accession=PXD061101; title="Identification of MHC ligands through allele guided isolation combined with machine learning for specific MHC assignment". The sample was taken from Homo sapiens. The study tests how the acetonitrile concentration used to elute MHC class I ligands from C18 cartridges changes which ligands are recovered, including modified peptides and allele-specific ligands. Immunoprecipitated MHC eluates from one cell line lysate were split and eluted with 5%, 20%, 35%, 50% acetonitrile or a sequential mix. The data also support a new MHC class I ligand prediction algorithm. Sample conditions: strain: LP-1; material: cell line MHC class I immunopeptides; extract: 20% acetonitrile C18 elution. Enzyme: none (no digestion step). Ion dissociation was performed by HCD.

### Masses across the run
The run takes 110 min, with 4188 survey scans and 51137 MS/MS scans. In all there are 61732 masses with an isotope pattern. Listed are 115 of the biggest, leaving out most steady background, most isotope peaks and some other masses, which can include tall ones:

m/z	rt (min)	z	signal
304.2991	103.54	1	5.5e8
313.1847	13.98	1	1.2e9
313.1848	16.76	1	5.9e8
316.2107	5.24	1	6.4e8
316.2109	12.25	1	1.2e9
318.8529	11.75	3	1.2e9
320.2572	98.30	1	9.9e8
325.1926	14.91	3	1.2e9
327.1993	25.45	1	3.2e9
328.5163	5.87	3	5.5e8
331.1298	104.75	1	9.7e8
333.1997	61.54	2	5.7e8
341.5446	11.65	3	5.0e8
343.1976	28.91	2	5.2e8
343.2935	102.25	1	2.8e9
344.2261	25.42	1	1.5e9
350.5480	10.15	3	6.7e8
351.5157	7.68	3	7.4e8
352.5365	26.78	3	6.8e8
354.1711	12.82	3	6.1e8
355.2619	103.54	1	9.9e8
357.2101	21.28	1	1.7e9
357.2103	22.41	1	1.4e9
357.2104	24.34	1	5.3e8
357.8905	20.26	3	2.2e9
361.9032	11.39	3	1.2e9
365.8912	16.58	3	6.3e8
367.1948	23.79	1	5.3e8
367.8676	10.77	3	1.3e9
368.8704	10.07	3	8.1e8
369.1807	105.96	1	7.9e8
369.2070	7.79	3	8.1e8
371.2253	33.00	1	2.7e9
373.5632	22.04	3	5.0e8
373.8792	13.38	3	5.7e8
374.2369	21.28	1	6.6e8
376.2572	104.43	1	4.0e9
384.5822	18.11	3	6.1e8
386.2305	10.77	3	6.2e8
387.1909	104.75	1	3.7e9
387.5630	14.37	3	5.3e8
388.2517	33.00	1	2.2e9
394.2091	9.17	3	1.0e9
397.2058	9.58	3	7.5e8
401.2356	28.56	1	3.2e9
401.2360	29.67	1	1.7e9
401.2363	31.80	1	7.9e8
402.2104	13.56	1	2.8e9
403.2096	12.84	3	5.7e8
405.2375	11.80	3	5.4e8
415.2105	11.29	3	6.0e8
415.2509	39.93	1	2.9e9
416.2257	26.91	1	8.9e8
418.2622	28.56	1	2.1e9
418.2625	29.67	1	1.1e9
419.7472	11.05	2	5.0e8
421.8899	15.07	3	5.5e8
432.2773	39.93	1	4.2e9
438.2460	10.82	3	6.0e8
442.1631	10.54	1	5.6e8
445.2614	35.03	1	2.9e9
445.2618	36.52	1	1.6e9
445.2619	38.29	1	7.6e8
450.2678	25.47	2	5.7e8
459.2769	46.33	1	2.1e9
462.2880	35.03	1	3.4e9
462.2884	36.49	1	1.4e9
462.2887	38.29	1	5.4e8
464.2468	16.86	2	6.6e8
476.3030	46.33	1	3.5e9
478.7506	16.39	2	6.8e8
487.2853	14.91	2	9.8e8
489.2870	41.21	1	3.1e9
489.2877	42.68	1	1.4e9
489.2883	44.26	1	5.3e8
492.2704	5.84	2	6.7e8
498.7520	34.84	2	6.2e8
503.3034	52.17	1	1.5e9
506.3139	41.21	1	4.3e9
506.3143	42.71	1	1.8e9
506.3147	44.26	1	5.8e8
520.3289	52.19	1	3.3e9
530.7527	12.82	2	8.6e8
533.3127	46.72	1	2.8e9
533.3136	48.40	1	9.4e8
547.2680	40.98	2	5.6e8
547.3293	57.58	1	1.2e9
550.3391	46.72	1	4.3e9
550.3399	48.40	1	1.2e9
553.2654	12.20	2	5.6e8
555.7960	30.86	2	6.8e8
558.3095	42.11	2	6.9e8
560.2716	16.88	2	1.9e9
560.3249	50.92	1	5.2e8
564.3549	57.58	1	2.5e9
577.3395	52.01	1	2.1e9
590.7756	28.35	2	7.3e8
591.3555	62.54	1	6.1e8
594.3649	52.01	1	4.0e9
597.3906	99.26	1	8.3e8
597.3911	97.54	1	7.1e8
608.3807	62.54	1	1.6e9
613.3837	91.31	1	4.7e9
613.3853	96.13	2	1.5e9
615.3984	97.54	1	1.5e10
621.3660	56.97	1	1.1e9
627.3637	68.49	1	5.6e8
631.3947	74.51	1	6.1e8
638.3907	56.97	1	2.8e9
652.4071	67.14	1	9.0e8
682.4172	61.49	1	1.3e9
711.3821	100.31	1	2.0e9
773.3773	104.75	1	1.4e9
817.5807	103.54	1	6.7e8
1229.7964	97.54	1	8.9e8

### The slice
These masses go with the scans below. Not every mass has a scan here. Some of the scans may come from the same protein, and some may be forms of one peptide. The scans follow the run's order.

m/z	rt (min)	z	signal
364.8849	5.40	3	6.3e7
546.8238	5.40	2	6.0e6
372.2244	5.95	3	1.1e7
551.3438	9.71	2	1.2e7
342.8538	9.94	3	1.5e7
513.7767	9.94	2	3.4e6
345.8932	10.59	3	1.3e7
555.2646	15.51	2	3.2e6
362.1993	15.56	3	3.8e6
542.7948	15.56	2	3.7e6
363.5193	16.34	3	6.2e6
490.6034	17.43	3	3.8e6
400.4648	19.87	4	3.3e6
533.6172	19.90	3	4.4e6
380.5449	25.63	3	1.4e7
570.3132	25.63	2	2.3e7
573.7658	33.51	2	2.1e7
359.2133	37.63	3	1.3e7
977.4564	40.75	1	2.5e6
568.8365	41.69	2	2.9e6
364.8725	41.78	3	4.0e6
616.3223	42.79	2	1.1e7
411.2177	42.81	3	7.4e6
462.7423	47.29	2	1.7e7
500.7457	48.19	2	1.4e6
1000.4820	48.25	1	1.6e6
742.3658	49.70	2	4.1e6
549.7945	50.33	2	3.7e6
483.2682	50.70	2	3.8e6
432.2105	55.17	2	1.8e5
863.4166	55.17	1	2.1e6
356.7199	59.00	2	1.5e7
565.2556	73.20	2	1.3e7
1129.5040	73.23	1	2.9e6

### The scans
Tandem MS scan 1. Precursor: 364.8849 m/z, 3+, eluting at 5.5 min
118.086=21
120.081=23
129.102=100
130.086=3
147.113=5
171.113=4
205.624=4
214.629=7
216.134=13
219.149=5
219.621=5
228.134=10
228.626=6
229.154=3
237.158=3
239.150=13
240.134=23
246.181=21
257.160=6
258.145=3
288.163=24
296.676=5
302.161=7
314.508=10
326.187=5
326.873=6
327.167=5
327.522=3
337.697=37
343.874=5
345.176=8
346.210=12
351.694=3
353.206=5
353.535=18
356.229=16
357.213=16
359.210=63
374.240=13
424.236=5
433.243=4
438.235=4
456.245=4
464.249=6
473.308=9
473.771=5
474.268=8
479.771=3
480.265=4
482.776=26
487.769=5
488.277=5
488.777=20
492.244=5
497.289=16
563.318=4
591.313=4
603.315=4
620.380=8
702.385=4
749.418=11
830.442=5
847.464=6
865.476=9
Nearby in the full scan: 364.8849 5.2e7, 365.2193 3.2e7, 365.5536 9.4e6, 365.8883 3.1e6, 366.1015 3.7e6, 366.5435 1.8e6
Hits:
1) KSKEFVQKV 99%
From: Choline-phosphate cytidylyltransferase A (PCYT1A, P49585)
Peak identities: 118.086 = y1; 120.081 = Imm-F; 216.134 = b2; 228.134 = b4-H2O++; 228.626 = b4-NH3++; 229.154 = y2-NH3; 237.158 = y4++; 240.134 = internal-KE-H2O; 246.181 = y2; 257.160 = internal-QK; 258.145 = internal-KE; 302.161 = b5-NH3++; 327.167 = internal-SKE-H2O; 345.176 = internal-SKE; 351.694 = b6-NH3++; 356.229 = y3-H2O; 357.213 = y3-NH3; 359.210 = prec-NH3+++; 374.240 = y3; 424.236 = b7++; 456.245 = b4-NH3; 473.308 = y4; 473.771 = y8-H2O++; 474.268 = y8-NH3++; 479.771 = b8-NH3++; 482.776 = y8++; 492.244 = internal-SKEF; 603.315 = b5-NH3; 620.380 = y5; 702.385 = b6-NH3; 749.418 = y6; 830.442 = b7-NH3; 847.464 = b7

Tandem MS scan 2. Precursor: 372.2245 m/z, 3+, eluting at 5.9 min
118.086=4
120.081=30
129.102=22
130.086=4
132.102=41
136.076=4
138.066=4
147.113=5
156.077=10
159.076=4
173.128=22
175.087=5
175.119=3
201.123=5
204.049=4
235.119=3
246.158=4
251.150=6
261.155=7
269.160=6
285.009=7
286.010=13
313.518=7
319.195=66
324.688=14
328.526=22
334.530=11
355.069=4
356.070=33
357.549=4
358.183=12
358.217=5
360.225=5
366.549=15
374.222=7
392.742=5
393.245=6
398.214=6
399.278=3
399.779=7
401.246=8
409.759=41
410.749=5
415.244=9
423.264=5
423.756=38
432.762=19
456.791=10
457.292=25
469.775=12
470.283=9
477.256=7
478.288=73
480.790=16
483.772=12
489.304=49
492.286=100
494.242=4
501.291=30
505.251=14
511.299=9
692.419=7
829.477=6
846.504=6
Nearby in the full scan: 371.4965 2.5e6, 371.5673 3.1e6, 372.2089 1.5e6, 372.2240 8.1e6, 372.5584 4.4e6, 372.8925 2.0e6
Hits:
1) HPRTRVVHL 99%
From: Protein RRP5 homolog (PDCD11, Q14690)
Peak identities: 132.102 = y1; 235.119 = b2; 251.150 = y2-H2O; 269.160 = y2; 324.688 = b5++; 366.549 = prec-NH3+++; 374.222 = b6++; 415.244 = b7-NH3++; 423.756 = b7++; 480.790 = y8-NH3++; 483.772 = b8-NH3++; 489.304 = y8++; 492.286 = b8++; 829.477 = b7-NH3; 846.504 = b7

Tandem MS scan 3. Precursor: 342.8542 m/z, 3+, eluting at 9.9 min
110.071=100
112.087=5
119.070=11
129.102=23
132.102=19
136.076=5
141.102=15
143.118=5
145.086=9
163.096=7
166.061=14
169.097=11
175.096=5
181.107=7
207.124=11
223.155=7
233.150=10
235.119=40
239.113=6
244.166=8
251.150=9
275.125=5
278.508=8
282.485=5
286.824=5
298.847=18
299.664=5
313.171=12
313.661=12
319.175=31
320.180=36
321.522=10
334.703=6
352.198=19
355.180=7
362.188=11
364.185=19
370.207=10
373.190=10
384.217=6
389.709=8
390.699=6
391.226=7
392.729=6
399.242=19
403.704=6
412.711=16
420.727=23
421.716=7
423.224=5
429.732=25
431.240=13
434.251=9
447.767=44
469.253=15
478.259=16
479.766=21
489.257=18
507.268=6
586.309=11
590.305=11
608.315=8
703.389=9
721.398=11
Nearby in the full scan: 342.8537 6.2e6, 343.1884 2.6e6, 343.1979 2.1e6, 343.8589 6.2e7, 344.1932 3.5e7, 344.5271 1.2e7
Hits:
1) APHLTHHTL 99%
From: Queuine tRNA-ribosyltransferase accessory subunit 2 (QTRT2, Q9H974)
Peak identities: 110.071 = Imm-H; 132.102 = y1; 141.102 = a2; 169.097 = b2; 233.150 = y2; 286.824 = y7+++; 319.175 = y8+++; 352.198 = y3-H2O; 370.207 = y3; 420.727 = y7-H2O++; 429.732 = y7++; 469.253 = y8-H2O++; 478.259 = y8++; 489.257 = y4-H2O; 507.268 = y4; 586.309 = internal-PHLTH; 590.305 = y5-H2O; 608.315 = y5; 703.389 = y6-H2O; 721.398 = y6

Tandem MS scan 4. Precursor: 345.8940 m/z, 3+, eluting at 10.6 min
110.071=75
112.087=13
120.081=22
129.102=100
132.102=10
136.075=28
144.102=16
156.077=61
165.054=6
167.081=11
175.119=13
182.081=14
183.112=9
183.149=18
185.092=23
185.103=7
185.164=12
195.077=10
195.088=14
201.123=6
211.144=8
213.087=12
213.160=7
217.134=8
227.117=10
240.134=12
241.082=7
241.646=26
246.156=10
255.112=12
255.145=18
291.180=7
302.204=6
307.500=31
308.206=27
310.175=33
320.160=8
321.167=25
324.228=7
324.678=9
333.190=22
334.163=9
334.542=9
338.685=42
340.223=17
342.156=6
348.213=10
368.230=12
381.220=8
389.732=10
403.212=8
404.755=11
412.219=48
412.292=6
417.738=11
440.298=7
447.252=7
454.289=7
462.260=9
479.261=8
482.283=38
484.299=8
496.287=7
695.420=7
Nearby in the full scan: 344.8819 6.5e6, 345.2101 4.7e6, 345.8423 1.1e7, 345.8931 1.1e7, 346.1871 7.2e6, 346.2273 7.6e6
Hits:
1) KVLAKQLVH 99%
From: Charged multivesicular body protein 2b (CHMP2B, Q9UQN3)
Peak identities: 110.071 = Imm-H; 156.077 = y1; 211.144 = b2-NH3; 240.134 = y4-NH3++; 255.145 = y2; 324.228 = b3-NH3; 348.213 = y6++; 368.230 = y3; 404.755 = y7++; 412.292 = b4; 454.289 = y8++; 479.261 = y4-NH3; 496.287 = y4; 695.420 = y6

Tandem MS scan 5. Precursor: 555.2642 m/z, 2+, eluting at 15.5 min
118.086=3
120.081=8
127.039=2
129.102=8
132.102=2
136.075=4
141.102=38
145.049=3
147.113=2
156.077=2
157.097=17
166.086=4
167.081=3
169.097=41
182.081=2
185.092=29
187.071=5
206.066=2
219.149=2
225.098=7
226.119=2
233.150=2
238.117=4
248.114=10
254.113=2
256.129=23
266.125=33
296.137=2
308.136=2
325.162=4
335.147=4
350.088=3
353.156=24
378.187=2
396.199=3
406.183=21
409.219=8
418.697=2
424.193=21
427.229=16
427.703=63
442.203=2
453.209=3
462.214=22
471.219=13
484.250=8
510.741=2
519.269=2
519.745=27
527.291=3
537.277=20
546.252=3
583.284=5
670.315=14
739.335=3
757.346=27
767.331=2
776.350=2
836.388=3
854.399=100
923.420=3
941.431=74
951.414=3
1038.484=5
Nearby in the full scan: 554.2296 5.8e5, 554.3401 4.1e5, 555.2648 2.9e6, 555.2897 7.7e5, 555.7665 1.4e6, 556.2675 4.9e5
Hits:
1) APSPSSSRSSF 98%
From: Lysine-specific demethylase RSBN1L (RSBN1L, Q6PCB5)
Peak identities: 120.081 = Imm-F; 141.102 = a2; 157.097 = internal-PS-CO; 166.086 = y1; 167.081 = internal-PS-H2O; 169.097 = b2; 185.092 = internal-PS; 238.117 = b3-H2O; 256.129 = b3; 418.697 = y8-H2O++; 427.703 = y8++; 462.214 = y9-H2O++; 471.219 = y9++; 510.741 = y10-H2O++; 519.745 = y10++; 583.284 = y5; 670.315 = y6; 739.335 = y7-H2O; 757.346 = y7; 836.388 = y8-H2O; 854.399 = y8; 923.420 = y9-H2O; 941.431 = y9; 1038.484 = y10

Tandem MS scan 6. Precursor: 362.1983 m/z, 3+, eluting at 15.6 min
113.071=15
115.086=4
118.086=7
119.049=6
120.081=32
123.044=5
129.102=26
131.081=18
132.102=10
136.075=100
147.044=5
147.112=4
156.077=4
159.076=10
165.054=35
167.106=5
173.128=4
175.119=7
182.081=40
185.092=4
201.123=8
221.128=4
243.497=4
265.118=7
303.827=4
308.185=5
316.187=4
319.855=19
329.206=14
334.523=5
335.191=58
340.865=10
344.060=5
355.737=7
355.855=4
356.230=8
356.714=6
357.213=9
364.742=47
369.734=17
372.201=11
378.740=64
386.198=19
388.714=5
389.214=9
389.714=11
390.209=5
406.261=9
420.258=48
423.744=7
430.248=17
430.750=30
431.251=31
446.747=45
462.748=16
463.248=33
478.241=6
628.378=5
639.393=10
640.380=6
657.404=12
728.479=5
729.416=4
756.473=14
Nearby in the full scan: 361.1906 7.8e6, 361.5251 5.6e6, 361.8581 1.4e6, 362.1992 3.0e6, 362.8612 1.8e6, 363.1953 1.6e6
Hits:
1) KLRASTVM(+15.99)Y 90%
From: B-cell lymphoma/leukemia 10 (BCL10, O95999)
Peak identities: 136.075 = Imm-Y; 182.081 = y1; 265.118 = y2-CH4SO; 329.206 = b6++; 340.865 = prec-CH4SO+++; 369.734 = b7-H2O++; 378.740 = b7++; 639.393 = b6-H2O; 640.380 = b6-NH3; 657.404 = b6; 728.479 = a7; 756.473 = b7

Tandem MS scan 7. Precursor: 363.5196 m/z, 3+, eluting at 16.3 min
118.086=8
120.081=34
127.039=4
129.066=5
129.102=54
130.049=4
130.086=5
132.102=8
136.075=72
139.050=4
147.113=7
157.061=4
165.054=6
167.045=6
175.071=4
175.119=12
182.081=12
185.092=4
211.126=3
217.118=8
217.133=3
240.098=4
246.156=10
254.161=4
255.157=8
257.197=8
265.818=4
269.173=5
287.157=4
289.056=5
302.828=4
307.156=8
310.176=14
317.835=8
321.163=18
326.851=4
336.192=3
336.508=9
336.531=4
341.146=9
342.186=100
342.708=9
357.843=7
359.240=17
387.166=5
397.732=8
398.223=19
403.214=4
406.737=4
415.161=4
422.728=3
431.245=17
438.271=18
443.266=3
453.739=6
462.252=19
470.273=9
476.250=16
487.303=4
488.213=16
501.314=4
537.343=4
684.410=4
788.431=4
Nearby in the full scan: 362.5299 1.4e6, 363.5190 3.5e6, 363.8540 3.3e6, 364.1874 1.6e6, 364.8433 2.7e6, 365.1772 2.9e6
Hits:
1) M(+15.99)EQFVKKY 99%
From: Testin (TES, Q9UGI8)
Peak identities: 120.081 = Imm-F; 136.075 = Imm-Y; 182.081 = y1; 211.126 = y3-NH3++; 269.173 = y4++; 310.176 = y2; 341.146 = b3-CH4SO; 342.186 = prec-CH4SO+++; 342.708 = y5++; 357.843 = prec-NH3+++; 398.223 = y6-NH3++; 406.737 = y6++; 438.271 = y3; 462.252 = y7-H2O++; 488.213 = b4-CH4SO; 537.343 = y4; 684.410 = y5

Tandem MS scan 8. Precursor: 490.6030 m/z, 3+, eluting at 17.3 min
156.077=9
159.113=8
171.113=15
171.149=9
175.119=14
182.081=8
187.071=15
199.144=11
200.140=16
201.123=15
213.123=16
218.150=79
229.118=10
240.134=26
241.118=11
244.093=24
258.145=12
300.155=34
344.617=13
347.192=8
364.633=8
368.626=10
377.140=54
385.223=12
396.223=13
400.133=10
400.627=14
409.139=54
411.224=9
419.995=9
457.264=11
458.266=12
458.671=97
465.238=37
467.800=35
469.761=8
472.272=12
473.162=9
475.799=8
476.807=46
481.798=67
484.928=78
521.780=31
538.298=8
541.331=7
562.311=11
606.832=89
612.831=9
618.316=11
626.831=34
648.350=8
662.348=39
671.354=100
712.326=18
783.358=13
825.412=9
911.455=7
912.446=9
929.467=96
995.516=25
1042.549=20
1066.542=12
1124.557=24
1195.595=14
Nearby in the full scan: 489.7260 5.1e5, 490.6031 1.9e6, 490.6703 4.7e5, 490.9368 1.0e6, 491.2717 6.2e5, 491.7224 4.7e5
Hits:
1) KEGILPERAEEAK 99%
From: Alpha-endosulfine (ENSA, O43768)
Peak identities: 171.113 = internal-GI; 187.071 = internal-EG; 200.140 = y2-H2O; 201.123 = y2-NH3; 218.150 = y2; 240.134 = b2-H2O; 241.118 = b2-NH3; 258.145 = b2; 300.155 = internal-EGI; 347.192 = y3; 411.224 = b4-NH3; 465.238 = y8++; 484.928 = prec-NH3+++; 521.780 = y9++; 541.331 = b5; 562.311 = b10++; 606.832 = y11++; 618.316 = b11-NH3++; 626.831 = b11++; 662.348 = b12++; 671.354 = y12++; 712.326 = internal-PERAEE; 911.455 = y8-H2O; 912.446 = y8-NH3; 929.467 = y8; 1042.549 = y9

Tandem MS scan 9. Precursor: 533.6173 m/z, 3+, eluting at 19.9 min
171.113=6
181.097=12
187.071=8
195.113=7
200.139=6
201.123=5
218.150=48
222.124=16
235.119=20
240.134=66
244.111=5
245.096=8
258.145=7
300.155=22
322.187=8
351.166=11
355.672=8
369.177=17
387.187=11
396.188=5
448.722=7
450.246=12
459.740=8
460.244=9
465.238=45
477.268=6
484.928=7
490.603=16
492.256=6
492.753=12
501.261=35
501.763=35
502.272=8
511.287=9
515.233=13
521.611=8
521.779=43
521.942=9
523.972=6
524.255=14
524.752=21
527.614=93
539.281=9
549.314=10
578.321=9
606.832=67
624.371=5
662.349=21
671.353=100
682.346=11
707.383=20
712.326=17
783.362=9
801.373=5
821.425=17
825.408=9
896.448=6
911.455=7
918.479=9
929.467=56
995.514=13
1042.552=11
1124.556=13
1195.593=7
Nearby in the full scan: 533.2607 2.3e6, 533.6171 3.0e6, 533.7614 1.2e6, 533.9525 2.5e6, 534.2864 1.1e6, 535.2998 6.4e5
Relative to scan 8, this peptide measures about 129.04 Da heavier. Shared peaks include that scan's y2, y8, y8++, y9, y9++, y11++ and y12++. Shifted by that mass: scan 8's b2 to 387.187 (b3 here).
Hits:
1) EKEGILPERAEEAK 90%
From: Alpha-endosulfine (ENSA, O43768)
Peak identities: 171.113 = internal-GI; 187.071 = internal-EG; 200.139 = y2-H2O; 201.123 = y2-NH3; 218.150 = y2; 240.134 = b2-H2O; 258.145 = b2; 300.155 = internal-EGI; 369.177 = b3-H2O; 387.187 = b3; 465.238 = y8++; 490.603 = y13+++; 521.779 = y9++; 527.614 = prec-H2O+++; 539.281 = b5-H2O; 578.321 = y10++; 606.832 = y11++; 662.349 = y12-H2O++; 671.353 = y12++; 682.346 = b12-H2O++; 712.326 = internal-PERAEE; 911.455 = y8-H2O; 929.467 = y8; 1042.552 = y9

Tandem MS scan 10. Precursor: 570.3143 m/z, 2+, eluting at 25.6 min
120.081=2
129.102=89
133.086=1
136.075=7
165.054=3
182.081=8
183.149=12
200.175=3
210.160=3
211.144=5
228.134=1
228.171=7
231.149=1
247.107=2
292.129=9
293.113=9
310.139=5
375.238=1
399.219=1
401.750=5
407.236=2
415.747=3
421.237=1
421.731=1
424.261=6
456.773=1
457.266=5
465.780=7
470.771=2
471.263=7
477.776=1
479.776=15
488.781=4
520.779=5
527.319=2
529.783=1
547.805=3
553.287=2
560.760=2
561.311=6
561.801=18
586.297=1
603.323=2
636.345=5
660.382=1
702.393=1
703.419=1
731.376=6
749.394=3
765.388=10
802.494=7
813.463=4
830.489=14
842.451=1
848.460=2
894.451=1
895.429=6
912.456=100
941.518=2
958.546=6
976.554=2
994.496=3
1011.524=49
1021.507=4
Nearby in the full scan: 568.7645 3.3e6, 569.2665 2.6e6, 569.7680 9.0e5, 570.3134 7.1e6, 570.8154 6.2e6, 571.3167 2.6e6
Hits:
1) KVFERAVQY 99%
From: Protein RRP5 homolog (PDCD11, Q14690)
Peak identities: 120.081 = Imm-F; 136.075 = Imm-Y; 182.081 = y1; 200.175 = a2; 210.160 = b2-H2O; 211.144 = b2-NH3; 228.134 = internal-VQ; 228.171 = b2; 292.129 = y2-H2O; 293.113 = y2-NH3; 310.139 = y2; 375.238 = b3; 407.236 = b7-NH3++; 415.747 = b7++; 470.771 = b8-H2O++; 471.263 = b8-NH3++; 479.776 = b8++; 561.311 = prec-H2O++; 561.801 = prec-NH3++; 636.345 = y5; 660.382 = b5; 765.388 = y6; 802.494 = a7; 813.463 = b7-NH3; 830.489 = b7; 894.451 = y7-H2O; 895.429 = y7-NH3; 912.456 = y7; 941.518 = b8-NH3; 958.546 = b8; 994.496 = y8-NH3; 1011.524 = y8

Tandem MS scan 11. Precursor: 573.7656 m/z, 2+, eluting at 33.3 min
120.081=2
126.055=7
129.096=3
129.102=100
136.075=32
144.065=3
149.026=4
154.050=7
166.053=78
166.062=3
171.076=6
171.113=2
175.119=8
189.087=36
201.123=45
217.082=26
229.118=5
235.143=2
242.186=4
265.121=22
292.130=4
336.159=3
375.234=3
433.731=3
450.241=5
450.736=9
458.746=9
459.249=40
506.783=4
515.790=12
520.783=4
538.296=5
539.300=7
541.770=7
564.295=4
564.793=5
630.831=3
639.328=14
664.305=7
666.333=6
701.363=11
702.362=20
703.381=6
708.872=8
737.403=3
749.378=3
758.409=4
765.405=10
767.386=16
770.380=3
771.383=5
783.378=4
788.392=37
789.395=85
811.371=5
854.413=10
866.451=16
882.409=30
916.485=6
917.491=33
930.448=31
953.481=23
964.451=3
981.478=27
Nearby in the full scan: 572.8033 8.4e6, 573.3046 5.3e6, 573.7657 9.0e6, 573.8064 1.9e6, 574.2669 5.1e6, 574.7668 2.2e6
Hits:
1) SEYQRFAVM(+15.99) 99%
From: Ribonucleoside-diphosphate reductase subunit M2 B (RRM2B, Q7LG56)
Peak identities: 120.081 = Imm-F; 136.075 = Imm-Y; 166.053 = y1; 189.087 = a2; 201.123 = y2-CH4SO; 217.082 = b2; 265.121 = y2; 336.159 = y3; 541.770 = prec-CH4SO++; 639.328 = y5; 664.305 = b5; 767.386 = y6; 783.378 = a6; 811.371 = b6; 854.413 = a7; 866.451 = y7-CH4SO; 882.409 = b7; 930.448 = y7; 953.481 = a8; 964.451 = b8-NH3; 981.478 = b8

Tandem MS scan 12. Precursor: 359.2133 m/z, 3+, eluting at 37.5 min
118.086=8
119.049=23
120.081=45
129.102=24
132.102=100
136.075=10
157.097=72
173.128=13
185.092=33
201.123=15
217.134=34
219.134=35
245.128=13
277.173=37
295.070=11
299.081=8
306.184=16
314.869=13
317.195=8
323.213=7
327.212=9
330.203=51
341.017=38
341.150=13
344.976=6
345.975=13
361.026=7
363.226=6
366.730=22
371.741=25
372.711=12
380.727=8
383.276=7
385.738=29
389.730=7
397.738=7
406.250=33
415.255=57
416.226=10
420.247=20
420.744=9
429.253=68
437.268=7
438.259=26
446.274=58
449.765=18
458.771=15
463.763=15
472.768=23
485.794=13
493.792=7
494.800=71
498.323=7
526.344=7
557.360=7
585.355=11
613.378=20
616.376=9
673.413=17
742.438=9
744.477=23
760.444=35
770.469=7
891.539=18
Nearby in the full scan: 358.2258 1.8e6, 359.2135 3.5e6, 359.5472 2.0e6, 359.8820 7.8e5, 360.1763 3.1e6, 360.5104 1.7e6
Hits:
1) SPFKRQLSL 98%
From: Protein numb homolog (NUMB, P49757) (or a close relative)
Peak identities: 120.081 = Imm-F; 132.102 = y1; 157.097 = a2; 185.092 = b2; 201.123 = y2-H2O; 217.134 = internal-PF-CO; 219.134 = y2; 245.128 = internal-PF; 330.203 = y8+++; 372.711 = b6++; 420.247 = b7-H2O++; 420.744 = b7-NH3++; 429.253 = b7++; 437.268 = y7-H2O++; 446.274 = y7++; 463.763 = b8-H2O++; 472.768 = b8++; 485.794 = y8-H2O++; 494.800 = y8++; 526.344 = internal-KRQL; 616.376 = y5; 744.477 = y6; 770.469 = internal-PFKRQL; 891.539 = y7

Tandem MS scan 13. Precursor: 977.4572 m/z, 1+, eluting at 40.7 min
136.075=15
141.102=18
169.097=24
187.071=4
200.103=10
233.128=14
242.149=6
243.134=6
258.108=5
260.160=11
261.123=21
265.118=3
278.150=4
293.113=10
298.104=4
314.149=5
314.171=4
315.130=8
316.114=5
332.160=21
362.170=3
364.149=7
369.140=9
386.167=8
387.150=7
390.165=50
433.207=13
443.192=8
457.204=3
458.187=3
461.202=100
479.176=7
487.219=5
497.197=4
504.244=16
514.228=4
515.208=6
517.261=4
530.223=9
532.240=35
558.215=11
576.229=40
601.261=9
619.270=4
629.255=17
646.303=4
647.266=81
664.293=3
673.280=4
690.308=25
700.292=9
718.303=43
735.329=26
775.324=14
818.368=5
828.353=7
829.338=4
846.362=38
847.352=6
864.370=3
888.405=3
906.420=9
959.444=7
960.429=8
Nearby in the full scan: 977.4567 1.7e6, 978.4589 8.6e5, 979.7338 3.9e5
Hits:
1) APYEADAQL 99%
From: Exonuclease 1 (EXO1, Q9UQ84)
Peak identities: 136.075 = Imm-Y; 141.102 = a2; 169.097 = b2; 187.071 = internal-AD; 200.103 = internal-AQ; 233.128 = internal-PY-CO; 242.149 = y2-H2O; 258.108 = internal-ADA; 260.160 = y2; 261.123 = internal-PY; 265.118 = internal-YE-CO; 293.113 = internal-YE; 298.104 = internal-EAD-H2O; 315.130 = internal-DAQ; 316.114 = internal-EAD; 332.160 = b3; 364.149 = internal-YEA; 386.167 = internal-ADAQ; 387.150 = internal-EADA; 390.165 = internal-PYE; 433.207 = a4; 443.192 = b4-H2O; 461.202 = b4; 479.176 = internal-YEAD; 504.244 = a5; 514.228 = b5-H2O; 517.261 = y5; 532.240 = b5; 576.229 = internal-PYEAD; 619.270 = a6; 629.255 = b6-H2O; 646.303 = y6; 647.266 = b6; 690.308 = a7; 700.292 = b7-H2O; 718.303 = b7; 818.368 = a8; 828.353 = b8-H2O; 829.338 = b8-NH3; 846.362 = b8; 888.405 = y8-H2O; 906.420 = y8; 959.444 = prec-H2O; 960.429 = prec-NH3

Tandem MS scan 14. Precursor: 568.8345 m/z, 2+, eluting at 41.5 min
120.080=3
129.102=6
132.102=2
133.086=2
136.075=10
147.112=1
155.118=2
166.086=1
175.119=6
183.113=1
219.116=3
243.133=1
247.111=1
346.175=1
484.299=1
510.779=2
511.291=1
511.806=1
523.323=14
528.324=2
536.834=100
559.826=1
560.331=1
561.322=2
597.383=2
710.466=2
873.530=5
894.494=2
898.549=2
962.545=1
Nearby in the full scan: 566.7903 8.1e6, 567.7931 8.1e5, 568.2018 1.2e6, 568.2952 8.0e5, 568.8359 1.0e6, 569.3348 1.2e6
Hits:
1) M(+15.99)VYLIRVAR 90%
From: Kunitz-type protease inhibitor 2 (SPINT2, O43291)
Peak identities: 136.075 = Imm-Y; 175.119 = y1; 183.113 = b2-CH4SO; 219.116 = a2; 247.111 = b2; 346.175 = b3-CH4SO; 484.299 = y4-NH3; 536.834 = prec-CH4SO++; 559.826 = prec-H2O++; 560.331 = prec-NH3++; 597.383 = y5-NH3; 710.466 = y6-NH3; 873.530 = y7-NH3; 898.549 = b8-CH4SO; 962.545 = b8

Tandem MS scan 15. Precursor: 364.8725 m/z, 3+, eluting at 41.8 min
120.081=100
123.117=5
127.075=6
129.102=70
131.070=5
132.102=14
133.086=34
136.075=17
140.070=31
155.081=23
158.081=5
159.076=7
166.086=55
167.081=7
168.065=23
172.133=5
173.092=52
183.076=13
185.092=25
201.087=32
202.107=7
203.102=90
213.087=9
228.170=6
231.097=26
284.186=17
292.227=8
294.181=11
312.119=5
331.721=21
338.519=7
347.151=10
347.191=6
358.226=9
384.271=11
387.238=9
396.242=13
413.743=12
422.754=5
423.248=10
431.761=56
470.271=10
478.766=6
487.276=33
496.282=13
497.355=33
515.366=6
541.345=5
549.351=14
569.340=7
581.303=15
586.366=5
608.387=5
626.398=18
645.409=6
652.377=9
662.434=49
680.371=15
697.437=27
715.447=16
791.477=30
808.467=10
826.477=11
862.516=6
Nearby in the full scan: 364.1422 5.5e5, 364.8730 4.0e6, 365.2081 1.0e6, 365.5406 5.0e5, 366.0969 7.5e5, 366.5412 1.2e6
Hits:
1) TEAELRVKF 99%
From: Conserved oligomeric Golgi complex subunit 8 (COG8, Q96MW5)
Peak identities: 120.081 = Imm-F; 166.086 = y1; 173.092 = internal-EA-CO; 183.076 = internal-EA-H2O; 201.087 = internal-EA; 203.102 = a2; 213.087 = b2-H2O; 228.170 = internal-VK; 231.097 = b2; 294.181 = y2; 331.721 = y5++; 384.271 = internal-RVK; 387.238 = y6-H2O++; 396.242 = y6++; 422.754 = y7-H2O++; 423.248 = y7-NH3++; 431.761 = y7++; 470.271 = internal-AELR; 487.276 = y8-H2O++; 496.282 = y8++; 497.355 = internal-LRVK; 549.351 = y4; 645.409 = y5-NH3; 662.434 = y5; 791.477 = y6; 862.516 = y7

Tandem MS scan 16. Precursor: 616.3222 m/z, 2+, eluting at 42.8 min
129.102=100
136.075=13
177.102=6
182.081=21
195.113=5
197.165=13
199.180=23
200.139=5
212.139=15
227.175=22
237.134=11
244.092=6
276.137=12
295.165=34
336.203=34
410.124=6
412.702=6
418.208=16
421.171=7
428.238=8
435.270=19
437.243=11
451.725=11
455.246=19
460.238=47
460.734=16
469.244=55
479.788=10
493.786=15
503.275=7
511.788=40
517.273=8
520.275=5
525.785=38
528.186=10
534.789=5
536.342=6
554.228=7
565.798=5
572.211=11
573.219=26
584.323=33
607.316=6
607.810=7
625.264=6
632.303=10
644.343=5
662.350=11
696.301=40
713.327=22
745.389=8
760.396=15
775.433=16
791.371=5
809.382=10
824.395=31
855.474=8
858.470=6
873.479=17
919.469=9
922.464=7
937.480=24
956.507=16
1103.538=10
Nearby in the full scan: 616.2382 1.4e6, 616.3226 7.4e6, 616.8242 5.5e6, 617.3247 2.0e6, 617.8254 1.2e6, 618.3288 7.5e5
Hits:
1) KM(+15.99)YDAAKLLY 99%
From: Clathrin heavy chain 1 (CLTC, Q00610)
Peak identities: 136.075 = Imm-Y; 182.081 = y1; 199.180 = internal-LL-CO; 200.139 = internal-AK; 212.139 = b2-CH4SO; 227.175 = internal-LL; 276.137 = b2; 295.165 = y2; 412.702 = b7++; 421.171 = internal-YDAA; 460.238 = b8-H2O++; 460.734 = b8-NH3++; 469.244 = b8++; 517.273 = b9-NH3++; 525.785 = b9++; 536.342 = y4; 554.228 = b4; 584.323 = prec-CH4SO++; 607.316 = prec-H2O++; 607.810 = prec-NH3++; 625.264 = b5; 632.303 = b6-CH4SO; 696.301 = b6; 760.396 = b7-CH4SO; 775.433 = y7-H2O; 824.395 = b7; 873.479 = b8-CH4SO; 919.469 = b8-H2O; 937.480 = b8; 956.507 = y8; 1103.538 = y9

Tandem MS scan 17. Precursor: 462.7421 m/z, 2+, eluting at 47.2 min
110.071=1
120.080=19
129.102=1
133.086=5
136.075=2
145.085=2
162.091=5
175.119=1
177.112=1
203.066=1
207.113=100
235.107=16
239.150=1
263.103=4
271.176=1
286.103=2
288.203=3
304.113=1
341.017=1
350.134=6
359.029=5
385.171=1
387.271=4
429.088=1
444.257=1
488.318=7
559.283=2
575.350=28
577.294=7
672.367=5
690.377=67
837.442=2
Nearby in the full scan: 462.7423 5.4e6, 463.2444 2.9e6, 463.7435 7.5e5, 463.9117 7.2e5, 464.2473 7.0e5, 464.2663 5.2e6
Hits:
1) SFDSTVRL 98%
From: F-box-like/WD repeat-containing protein TBL1Y (TBL1Y, Q9BQ87) (or a close relative)
Peak identities: 120.080 = Imm-F; 203.066 = internal-DS; 207.113 = a2; 235.107 = b2; 263.103 = internal-FD; 271.176 = y2-NH3; 286.103 = internal-DST-H2O; 288.203 = y2; 304.113 = internal-DST; 350.134 = b3; 387.271 = y3; 444.257 = internal-STVR; 488.318 = y4; 575.350 = y5; 672.367 = y6-H2O; 690.377 = y6; 837.442 = y7

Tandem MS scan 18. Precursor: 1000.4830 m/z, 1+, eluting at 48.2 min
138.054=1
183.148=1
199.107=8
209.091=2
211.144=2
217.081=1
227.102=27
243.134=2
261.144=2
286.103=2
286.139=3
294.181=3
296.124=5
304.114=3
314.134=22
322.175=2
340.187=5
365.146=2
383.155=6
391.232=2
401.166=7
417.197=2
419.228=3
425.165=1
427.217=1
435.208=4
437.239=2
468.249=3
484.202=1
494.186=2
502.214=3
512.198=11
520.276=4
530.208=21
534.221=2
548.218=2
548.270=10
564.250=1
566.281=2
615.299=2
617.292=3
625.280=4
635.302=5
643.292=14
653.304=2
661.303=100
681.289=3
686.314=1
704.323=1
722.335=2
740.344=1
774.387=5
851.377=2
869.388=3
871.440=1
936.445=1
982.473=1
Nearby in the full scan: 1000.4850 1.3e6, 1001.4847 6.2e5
Hits:
1) EPIPESSEL 99%
From: Ubiquitin-protein ligase E3A (UBE3A, Q05086)
Peak identities: 183.148 = internal-PI-CO; 199.107 = a2; 211.144 = internal-PI; 217.081 = internal-ES; 227.102 = b2; 243.134 = y2-H2O; 261.144 = y2; 286.103 = internal-ESS-H2O; 296.124 = internal-PES-H2O; 304.114 = internal-ESS; 314.134 = internal-PES; 340.187 = b3; 401.166 = internal-PESS; 417.197 = y4-H2O; 419.228 = b4-H2O; 427.217 = internal-IPES; 435.208 = y4; 437.239 = b4; 530.208 = internal-PESSE; 548.270 = b5-H2O; 564.250 = y5; 566.281 = b5; 635.302 = b6-H2O; 643.292 = y6-H2O; 661.303 = y6; 722.335 = b7-H2O; 740.344 = b7; 774.387 = y7; 851.377 = b8-H2O; 869.388 = b8; 871.440 = y8; 982.473 = prec-H2O

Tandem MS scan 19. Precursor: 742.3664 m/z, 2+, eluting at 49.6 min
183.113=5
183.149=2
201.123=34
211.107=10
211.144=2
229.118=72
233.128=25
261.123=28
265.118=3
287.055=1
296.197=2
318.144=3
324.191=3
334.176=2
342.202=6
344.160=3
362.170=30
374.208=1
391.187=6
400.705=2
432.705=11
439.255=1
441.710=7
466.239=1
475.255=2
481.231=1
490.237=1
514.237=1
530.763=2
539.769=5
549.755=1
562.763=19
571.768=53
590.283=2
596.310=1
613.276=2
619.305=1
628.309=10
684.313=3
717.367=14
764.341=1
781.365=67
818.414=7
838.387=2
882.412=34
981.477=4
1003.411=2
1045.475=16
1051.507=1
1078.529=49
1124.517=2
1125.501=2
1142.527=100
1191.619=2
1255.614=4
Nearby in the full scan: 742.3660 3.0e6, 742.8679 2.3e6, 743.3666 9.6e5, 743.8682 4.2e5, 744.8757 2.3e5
Hits:
1) EVIPYTPAM(+15.99)QRY 99%
From: Heme oxygenase 1 (HMOX1, P09601)
Peak identities: 183.149 = internal-IP-CO; 201.123 = a2; 211.107 = b2-H2O; 211.144 = internal-IP; 229.118 = b2; 233.128 = internal-PY-CO; 261.123 = internal-PY; 265.118 = internal-YT; 324.191 = b3-H2O; 342.202 = b3; 344.160 = internal-PYT-H2O; 362.170 = internal-PYT; 374.208 = internal-IPY; 391.187 = y6++; 432.705 = y7-H2O++; 439.255 = b4; 441.710 = y7++; 466.239 = y3; 475.255 = internal-IPYT; 514.237 = y8-H2O++; 539.769 = y9-CH4SO++; 562.763 = y9-H2O++; 571.768 = y9++; 596.310 = y10-CH4SO++; 613.276 = y4; 619.305 = y10-H2O++; 628.309 = y10++; 684.313 = y5; 717.367 = y6-CH4SO; 764.341 = y6-NH3; 781.365 = y6; 818.414 = y7-CH4SO; 882.412 = y7; 981.477 = y8-CH4SO; 1045.475 = y8; 1078.529 = y9-CH4SO; 1124.517 = y9-H2O; 1125.501 = y9-NH3; 1142.527 = y9; 1191.619 = y10-CH4SO; 1255.614 = y10

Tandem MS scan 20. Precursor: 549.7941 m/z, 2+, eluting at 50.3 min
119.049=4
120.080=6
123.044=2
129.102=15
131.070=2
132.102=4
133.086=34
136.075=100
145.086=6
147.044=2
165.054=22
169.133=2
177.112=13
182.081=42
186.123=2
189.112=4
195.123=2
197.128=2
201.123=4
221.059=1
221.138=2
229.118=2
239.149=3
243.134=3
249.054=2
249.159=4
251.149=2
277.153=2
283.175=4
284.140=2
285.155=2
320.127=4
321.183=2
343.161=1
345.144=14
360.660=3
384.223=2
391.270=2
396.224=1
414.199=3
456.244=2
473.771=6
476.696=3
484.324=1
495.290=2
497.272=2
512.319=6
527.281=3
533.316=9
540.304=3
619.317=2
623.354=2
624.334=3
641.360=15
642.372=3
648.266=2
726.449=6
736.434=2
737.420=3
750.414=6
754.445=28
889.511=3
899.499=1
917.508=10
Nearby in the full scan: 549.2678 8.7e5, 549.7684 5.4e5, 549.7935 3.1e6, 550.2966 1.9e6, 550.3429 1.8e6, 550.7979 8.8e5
Hits:
1) KVANVELYY 99%
From: Clathrin heavy chain 1 (CLTC, Q00610)
Peak identities: 136.075 = Imm-Y; 182.081 = y1; 201.123 = internal-VE-CO; 229.118 = internal-VE; 243.134 = internal-EL; 249.159 = internal-LY-CO; 277.153 = internal-LY; 285.155 = internal-VAN; 321.183 = b6++; 343.161 = internal-NVE; 345.144 = y2; 384.223 = internal-VANV; 396.224 = b4-NH3; 414.199 = internal-ANVE; 456.244 = internal-NVEL; 484.324 = a5; 495.290 = b5-NH3; 512.319 = b5; 623.354 = b6-H2O; 624.334 = b6-NH3; 641.360 = b6; 726.449 = a7; 736.434 = b7-H2O; 737.420 = b7-NH3; 754.445 = b7; 889.511 = a8; 899.499 = b8-H2O; 917.508 = b8

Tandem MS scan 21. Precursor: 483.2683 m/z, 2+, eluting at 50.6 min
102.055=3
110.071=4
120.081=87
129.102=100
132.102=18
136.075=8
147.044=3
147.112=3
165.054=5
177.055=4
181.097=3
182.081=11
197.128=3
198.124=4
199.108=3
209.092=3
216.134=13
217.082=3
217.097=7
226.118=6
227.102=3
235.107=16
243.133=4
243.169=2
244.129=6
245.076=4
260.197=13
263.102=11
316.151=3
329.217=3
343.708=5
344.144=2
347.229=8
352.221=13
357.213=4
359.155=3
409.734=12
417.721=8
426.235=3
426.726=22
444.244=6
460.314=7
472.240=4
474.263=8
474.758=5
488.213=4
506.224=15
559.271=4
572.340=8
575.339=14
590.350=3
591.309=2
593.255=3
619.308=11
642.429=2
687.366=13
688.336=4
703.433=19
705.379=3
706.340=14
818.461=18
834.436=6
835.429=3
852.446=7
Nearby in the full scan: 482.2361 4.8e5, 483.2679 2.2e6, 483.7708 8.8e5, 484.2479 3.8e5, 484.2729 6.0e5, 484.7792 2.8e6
Hits:
1) FDKDLSKL 99%
From: Disheveled-associated activator of morphogenesis 1 (DAAM1, Q9Y4D1)
Peak identities: 120.081 = Imm-F; 132.102 = y1; 198.124 = internal-SK-H2O; 216.134 = internal-SK; 235.107 = a2; 243.169 = y2-NH3; 244.129 = internal-DK; 260.197 = y2; 263.102 = b2; 316.151 = internal-DLS; 329.217 = y3-H2O; 343.708 = y6-NH3++; 347.229 = y3; 352.221 = y6++; 357.213 = internal-KDL; 359.155 = internal-DKD; 409.734 = y7++; 417.721 = b7++; 444.244 = internal-KDLS; 460.314 = y4; 472.240 = internal-DKDL; 474.263 = prec-H2O++; 474.758 = prec-NH3++; 488.213 = b4-H2O; 506.224 = b4; 575.339 = y5; 591.309 = a5; 619.308 = b5; 688.336 = b6-H2O; 703.433 = y6; 706.340 = b6; 818.461 = y7; 834.436 = b7

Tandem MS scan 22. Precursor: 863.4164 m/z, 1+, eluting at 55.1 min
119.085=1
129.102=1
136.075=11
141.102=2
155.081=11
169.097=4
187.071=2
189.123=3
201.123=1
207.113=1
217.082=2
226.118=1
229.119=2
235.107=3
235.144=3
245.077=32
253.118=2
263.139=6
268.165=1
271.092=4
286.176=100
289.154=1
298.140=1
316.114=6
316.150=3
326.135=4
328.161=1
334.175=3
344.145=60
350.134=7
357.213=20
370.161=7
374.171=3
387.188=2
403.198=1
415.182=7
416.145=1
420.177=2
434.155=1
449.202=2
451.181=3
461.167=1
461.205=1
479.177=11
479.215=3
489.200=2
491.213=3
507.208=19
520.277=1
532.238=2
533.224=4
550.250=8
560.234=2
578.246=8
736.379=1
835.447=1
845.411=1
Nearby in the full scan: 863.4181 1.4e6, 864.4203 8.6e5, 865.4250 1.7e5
Hits:
1) DEVYAPGL 99%
From: Splicing factor 3A subunit 1 (SF3A1, Q15459)
Peak identities: 136.075 = Imm-Y; 141.102 = internal-AP-CO; 155.081 = internal-PG; 169.097 = internal-AP; 189.123 = y2; 201.123 = internal-EV-CO; 207.113 = internal-YA-CO; 217.082 = a2; 226.118 = internal-APG; 229.119 = internal-EV; 235.107 = internal-YA; 235.144 = internal-VY-CO; 245.077 = b2; 263.139 = internal-VY; 268.165 = y3-H2O; 286.176 = y3; 316.150 = a3; 334.175 = internal-VYA; 344.145 = b3; 357.213 = y4; 479.215 = a4; 489.200 = b4-H2O; 507.208 = b4; 520.277 = y5; 550.250 = a5; 560.234 = b5-H2O; 578.246 = b5; 845.411 = prec-H2O

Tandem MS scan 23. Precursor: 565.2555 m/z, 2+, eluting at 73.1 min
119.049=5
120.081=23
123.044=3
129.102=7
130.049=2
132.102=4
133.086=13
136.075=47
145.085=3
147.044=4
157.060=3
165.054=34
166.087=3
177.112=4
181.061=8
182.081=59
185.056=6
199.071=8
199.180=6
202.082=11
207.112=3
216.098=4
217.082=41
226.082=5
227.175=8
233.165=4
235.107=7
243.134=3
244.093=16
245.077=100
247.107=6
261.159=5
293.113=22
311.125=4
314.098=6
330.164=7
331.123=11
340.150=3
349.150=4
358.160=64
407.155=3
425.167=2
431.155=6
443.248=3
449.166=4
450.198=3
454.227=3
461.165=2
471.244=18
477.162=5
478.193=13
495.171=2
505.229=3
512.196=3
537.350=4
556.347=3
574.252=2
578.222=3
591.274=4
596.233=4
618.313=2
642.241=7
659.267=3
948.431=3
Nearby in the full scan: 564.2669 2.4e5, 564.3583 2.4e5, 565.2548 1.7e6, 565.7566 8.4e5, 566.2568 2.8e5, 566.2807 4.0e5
Hits:
1) DELIFSNEY 99%
From: Testin (TES, Q9UGI8)
Peak identities: 120.081 = Imm-F; 136.075 = Imm-Y; 182.081 = y1; 199.180 = internal-LI-CO; 202.082 = internal-SN; 207.112 = internal-FS-CO; 216.098 = internal-NE-CO; 217.082 = a2; 226.082 = internal-NE-H2O; 227.175 = internal-LI; 233.165 = internal-IF-CO; 235.107 = internal-FS; 243.134 = internal-EL; 244.093 = internal-NE; 245.077 = b2; 261.159 = internal-IF; 293.113 = y2-H2O; 311.125 = y2; 330.164 = a3; 331.123 = internal-SNE; 340.150 = b3-H2O; 349.150 = internal-FSN; 358.160 = b3; 407.155 = y3-H2O; 425.167 = y3; 443.248 = a4; 471.244 = b4; 478.193 = internal-FSNE; 495.171 = y4-NH3; 512.196 = y4; 618.313 = b5; 642.241 = y5-NH3; 659.267 = y5; 948.431 = b8

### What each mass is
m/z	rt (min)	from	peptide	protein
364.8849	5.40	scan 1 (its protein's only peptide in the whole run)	KSKEFVQKV	PCYT1A (rests on one peptide)
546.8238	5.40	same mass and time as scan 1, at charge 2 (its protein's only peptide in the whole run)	KSKEFVQKV	PCYT1A (rests on one peptide)
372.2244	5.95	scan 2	HPRTRVVHL	PDCD11
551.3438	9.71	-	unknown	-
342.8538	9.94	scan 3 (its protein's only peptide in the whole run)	APHLTHHTL	QTRT2 (rests on one peptide)
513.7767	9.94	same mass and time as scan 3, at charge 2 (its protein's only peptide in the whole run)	APHLTHHTL	QTRT2 (rests on one peptide)
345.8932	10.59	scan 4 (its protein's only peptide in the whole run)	KVLAKQLVH	CHMP2B (rests on one peptide)
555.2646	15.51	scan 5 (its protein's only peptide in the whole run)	APSPSSSRSSF	RSBN1L (rests on one peptide)
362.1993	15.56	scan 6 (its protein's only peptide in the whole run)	KLRASTVM(+15.99)Y	BCL10 (rests on one peptide)
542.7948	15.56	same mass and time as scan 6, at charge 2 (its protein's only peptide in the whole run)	KLRASTVM(+15.99)Y	BCL10 (rests on one peptide)
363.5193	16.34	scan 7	M(+15.99)EQFVKKY	TES
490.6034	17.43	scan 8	KEGILPERAEEAK	ENSA
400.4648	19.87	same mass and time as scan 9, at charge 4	EKEGILPERAEEAK	ENSA
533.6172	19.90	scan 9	EKEGILPERAEEAK	ENSA
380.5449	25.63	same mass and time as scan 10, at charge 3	KVFERAVQY	PDCD11
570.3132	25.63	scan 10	KVFERAVQY	PDCD11
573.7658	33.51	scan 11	SEYQRFAVM(+15.99)	RRM2B
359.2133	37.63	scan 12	SPFKRQLSL	NUMB (or a close relative)
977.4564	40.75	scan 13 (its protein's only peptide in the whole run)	APYEADAQL	EXO1 (rests on one peptide)
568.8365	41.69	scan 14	M(+15.99)VYLIRVAR	SPINT2
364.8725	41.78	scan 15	TEAELRVKF	COG8
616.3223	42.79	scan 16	KM(+15.99)YDAAKLLY	CLTC
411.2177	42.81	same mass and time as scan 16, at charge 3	KM(+15.99)YDAAKLLY	CLTC
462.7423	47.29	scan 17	SFDSTVRL	TBL1Y (or a close relative)
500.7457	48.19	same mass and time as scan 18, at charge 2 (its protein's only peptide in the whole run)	EPIPESSEL	UBE3A (rests on one peptide)
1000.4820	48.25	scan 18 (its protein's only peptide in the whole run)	EPIPESSEL	UBE3A (rests on one peptide)
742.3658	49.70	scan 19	EVIPYTPAM(+15.99)QRY	HMOX1
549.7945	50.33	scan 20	KVANVELYY	CLTC
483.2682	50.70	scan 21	FDKDLSKL	DAAM1
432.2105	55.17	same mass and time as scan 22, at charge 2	DEVYAPGL	SF3A1
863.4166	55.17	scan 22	DEVYAPGL	SF3A1
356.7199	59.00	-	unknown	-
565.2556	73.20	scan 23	DELIFSNEY	TES
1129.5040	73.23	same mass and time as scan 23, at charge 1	DELIFSNEY	TES

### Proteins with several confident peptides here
- Scans 2 and 10: 2 peptides of Protein RRP5 homolog (PDCD11, Q14690). These scans cover residues 335-343 and 1679-1687 of its 1871 residues.
- Scans 7 and 23: 2 peptides of Testin (TES, Q9UGI8). These scans cover residues 175-182 and 305-313 of its 421 residues.
- Scans 8 and 9: 2 peptides of Alpha-endosulfine (ENSA, O43768). These scans cover residues 23-36 of its 121 residues.
- Scans 16 and 20: 2 peptides of Clathrin heavy chain 1 (CLTC, Q00610). These scans cover residues 1209-1218 and 1397-1405 of its 1675 residues.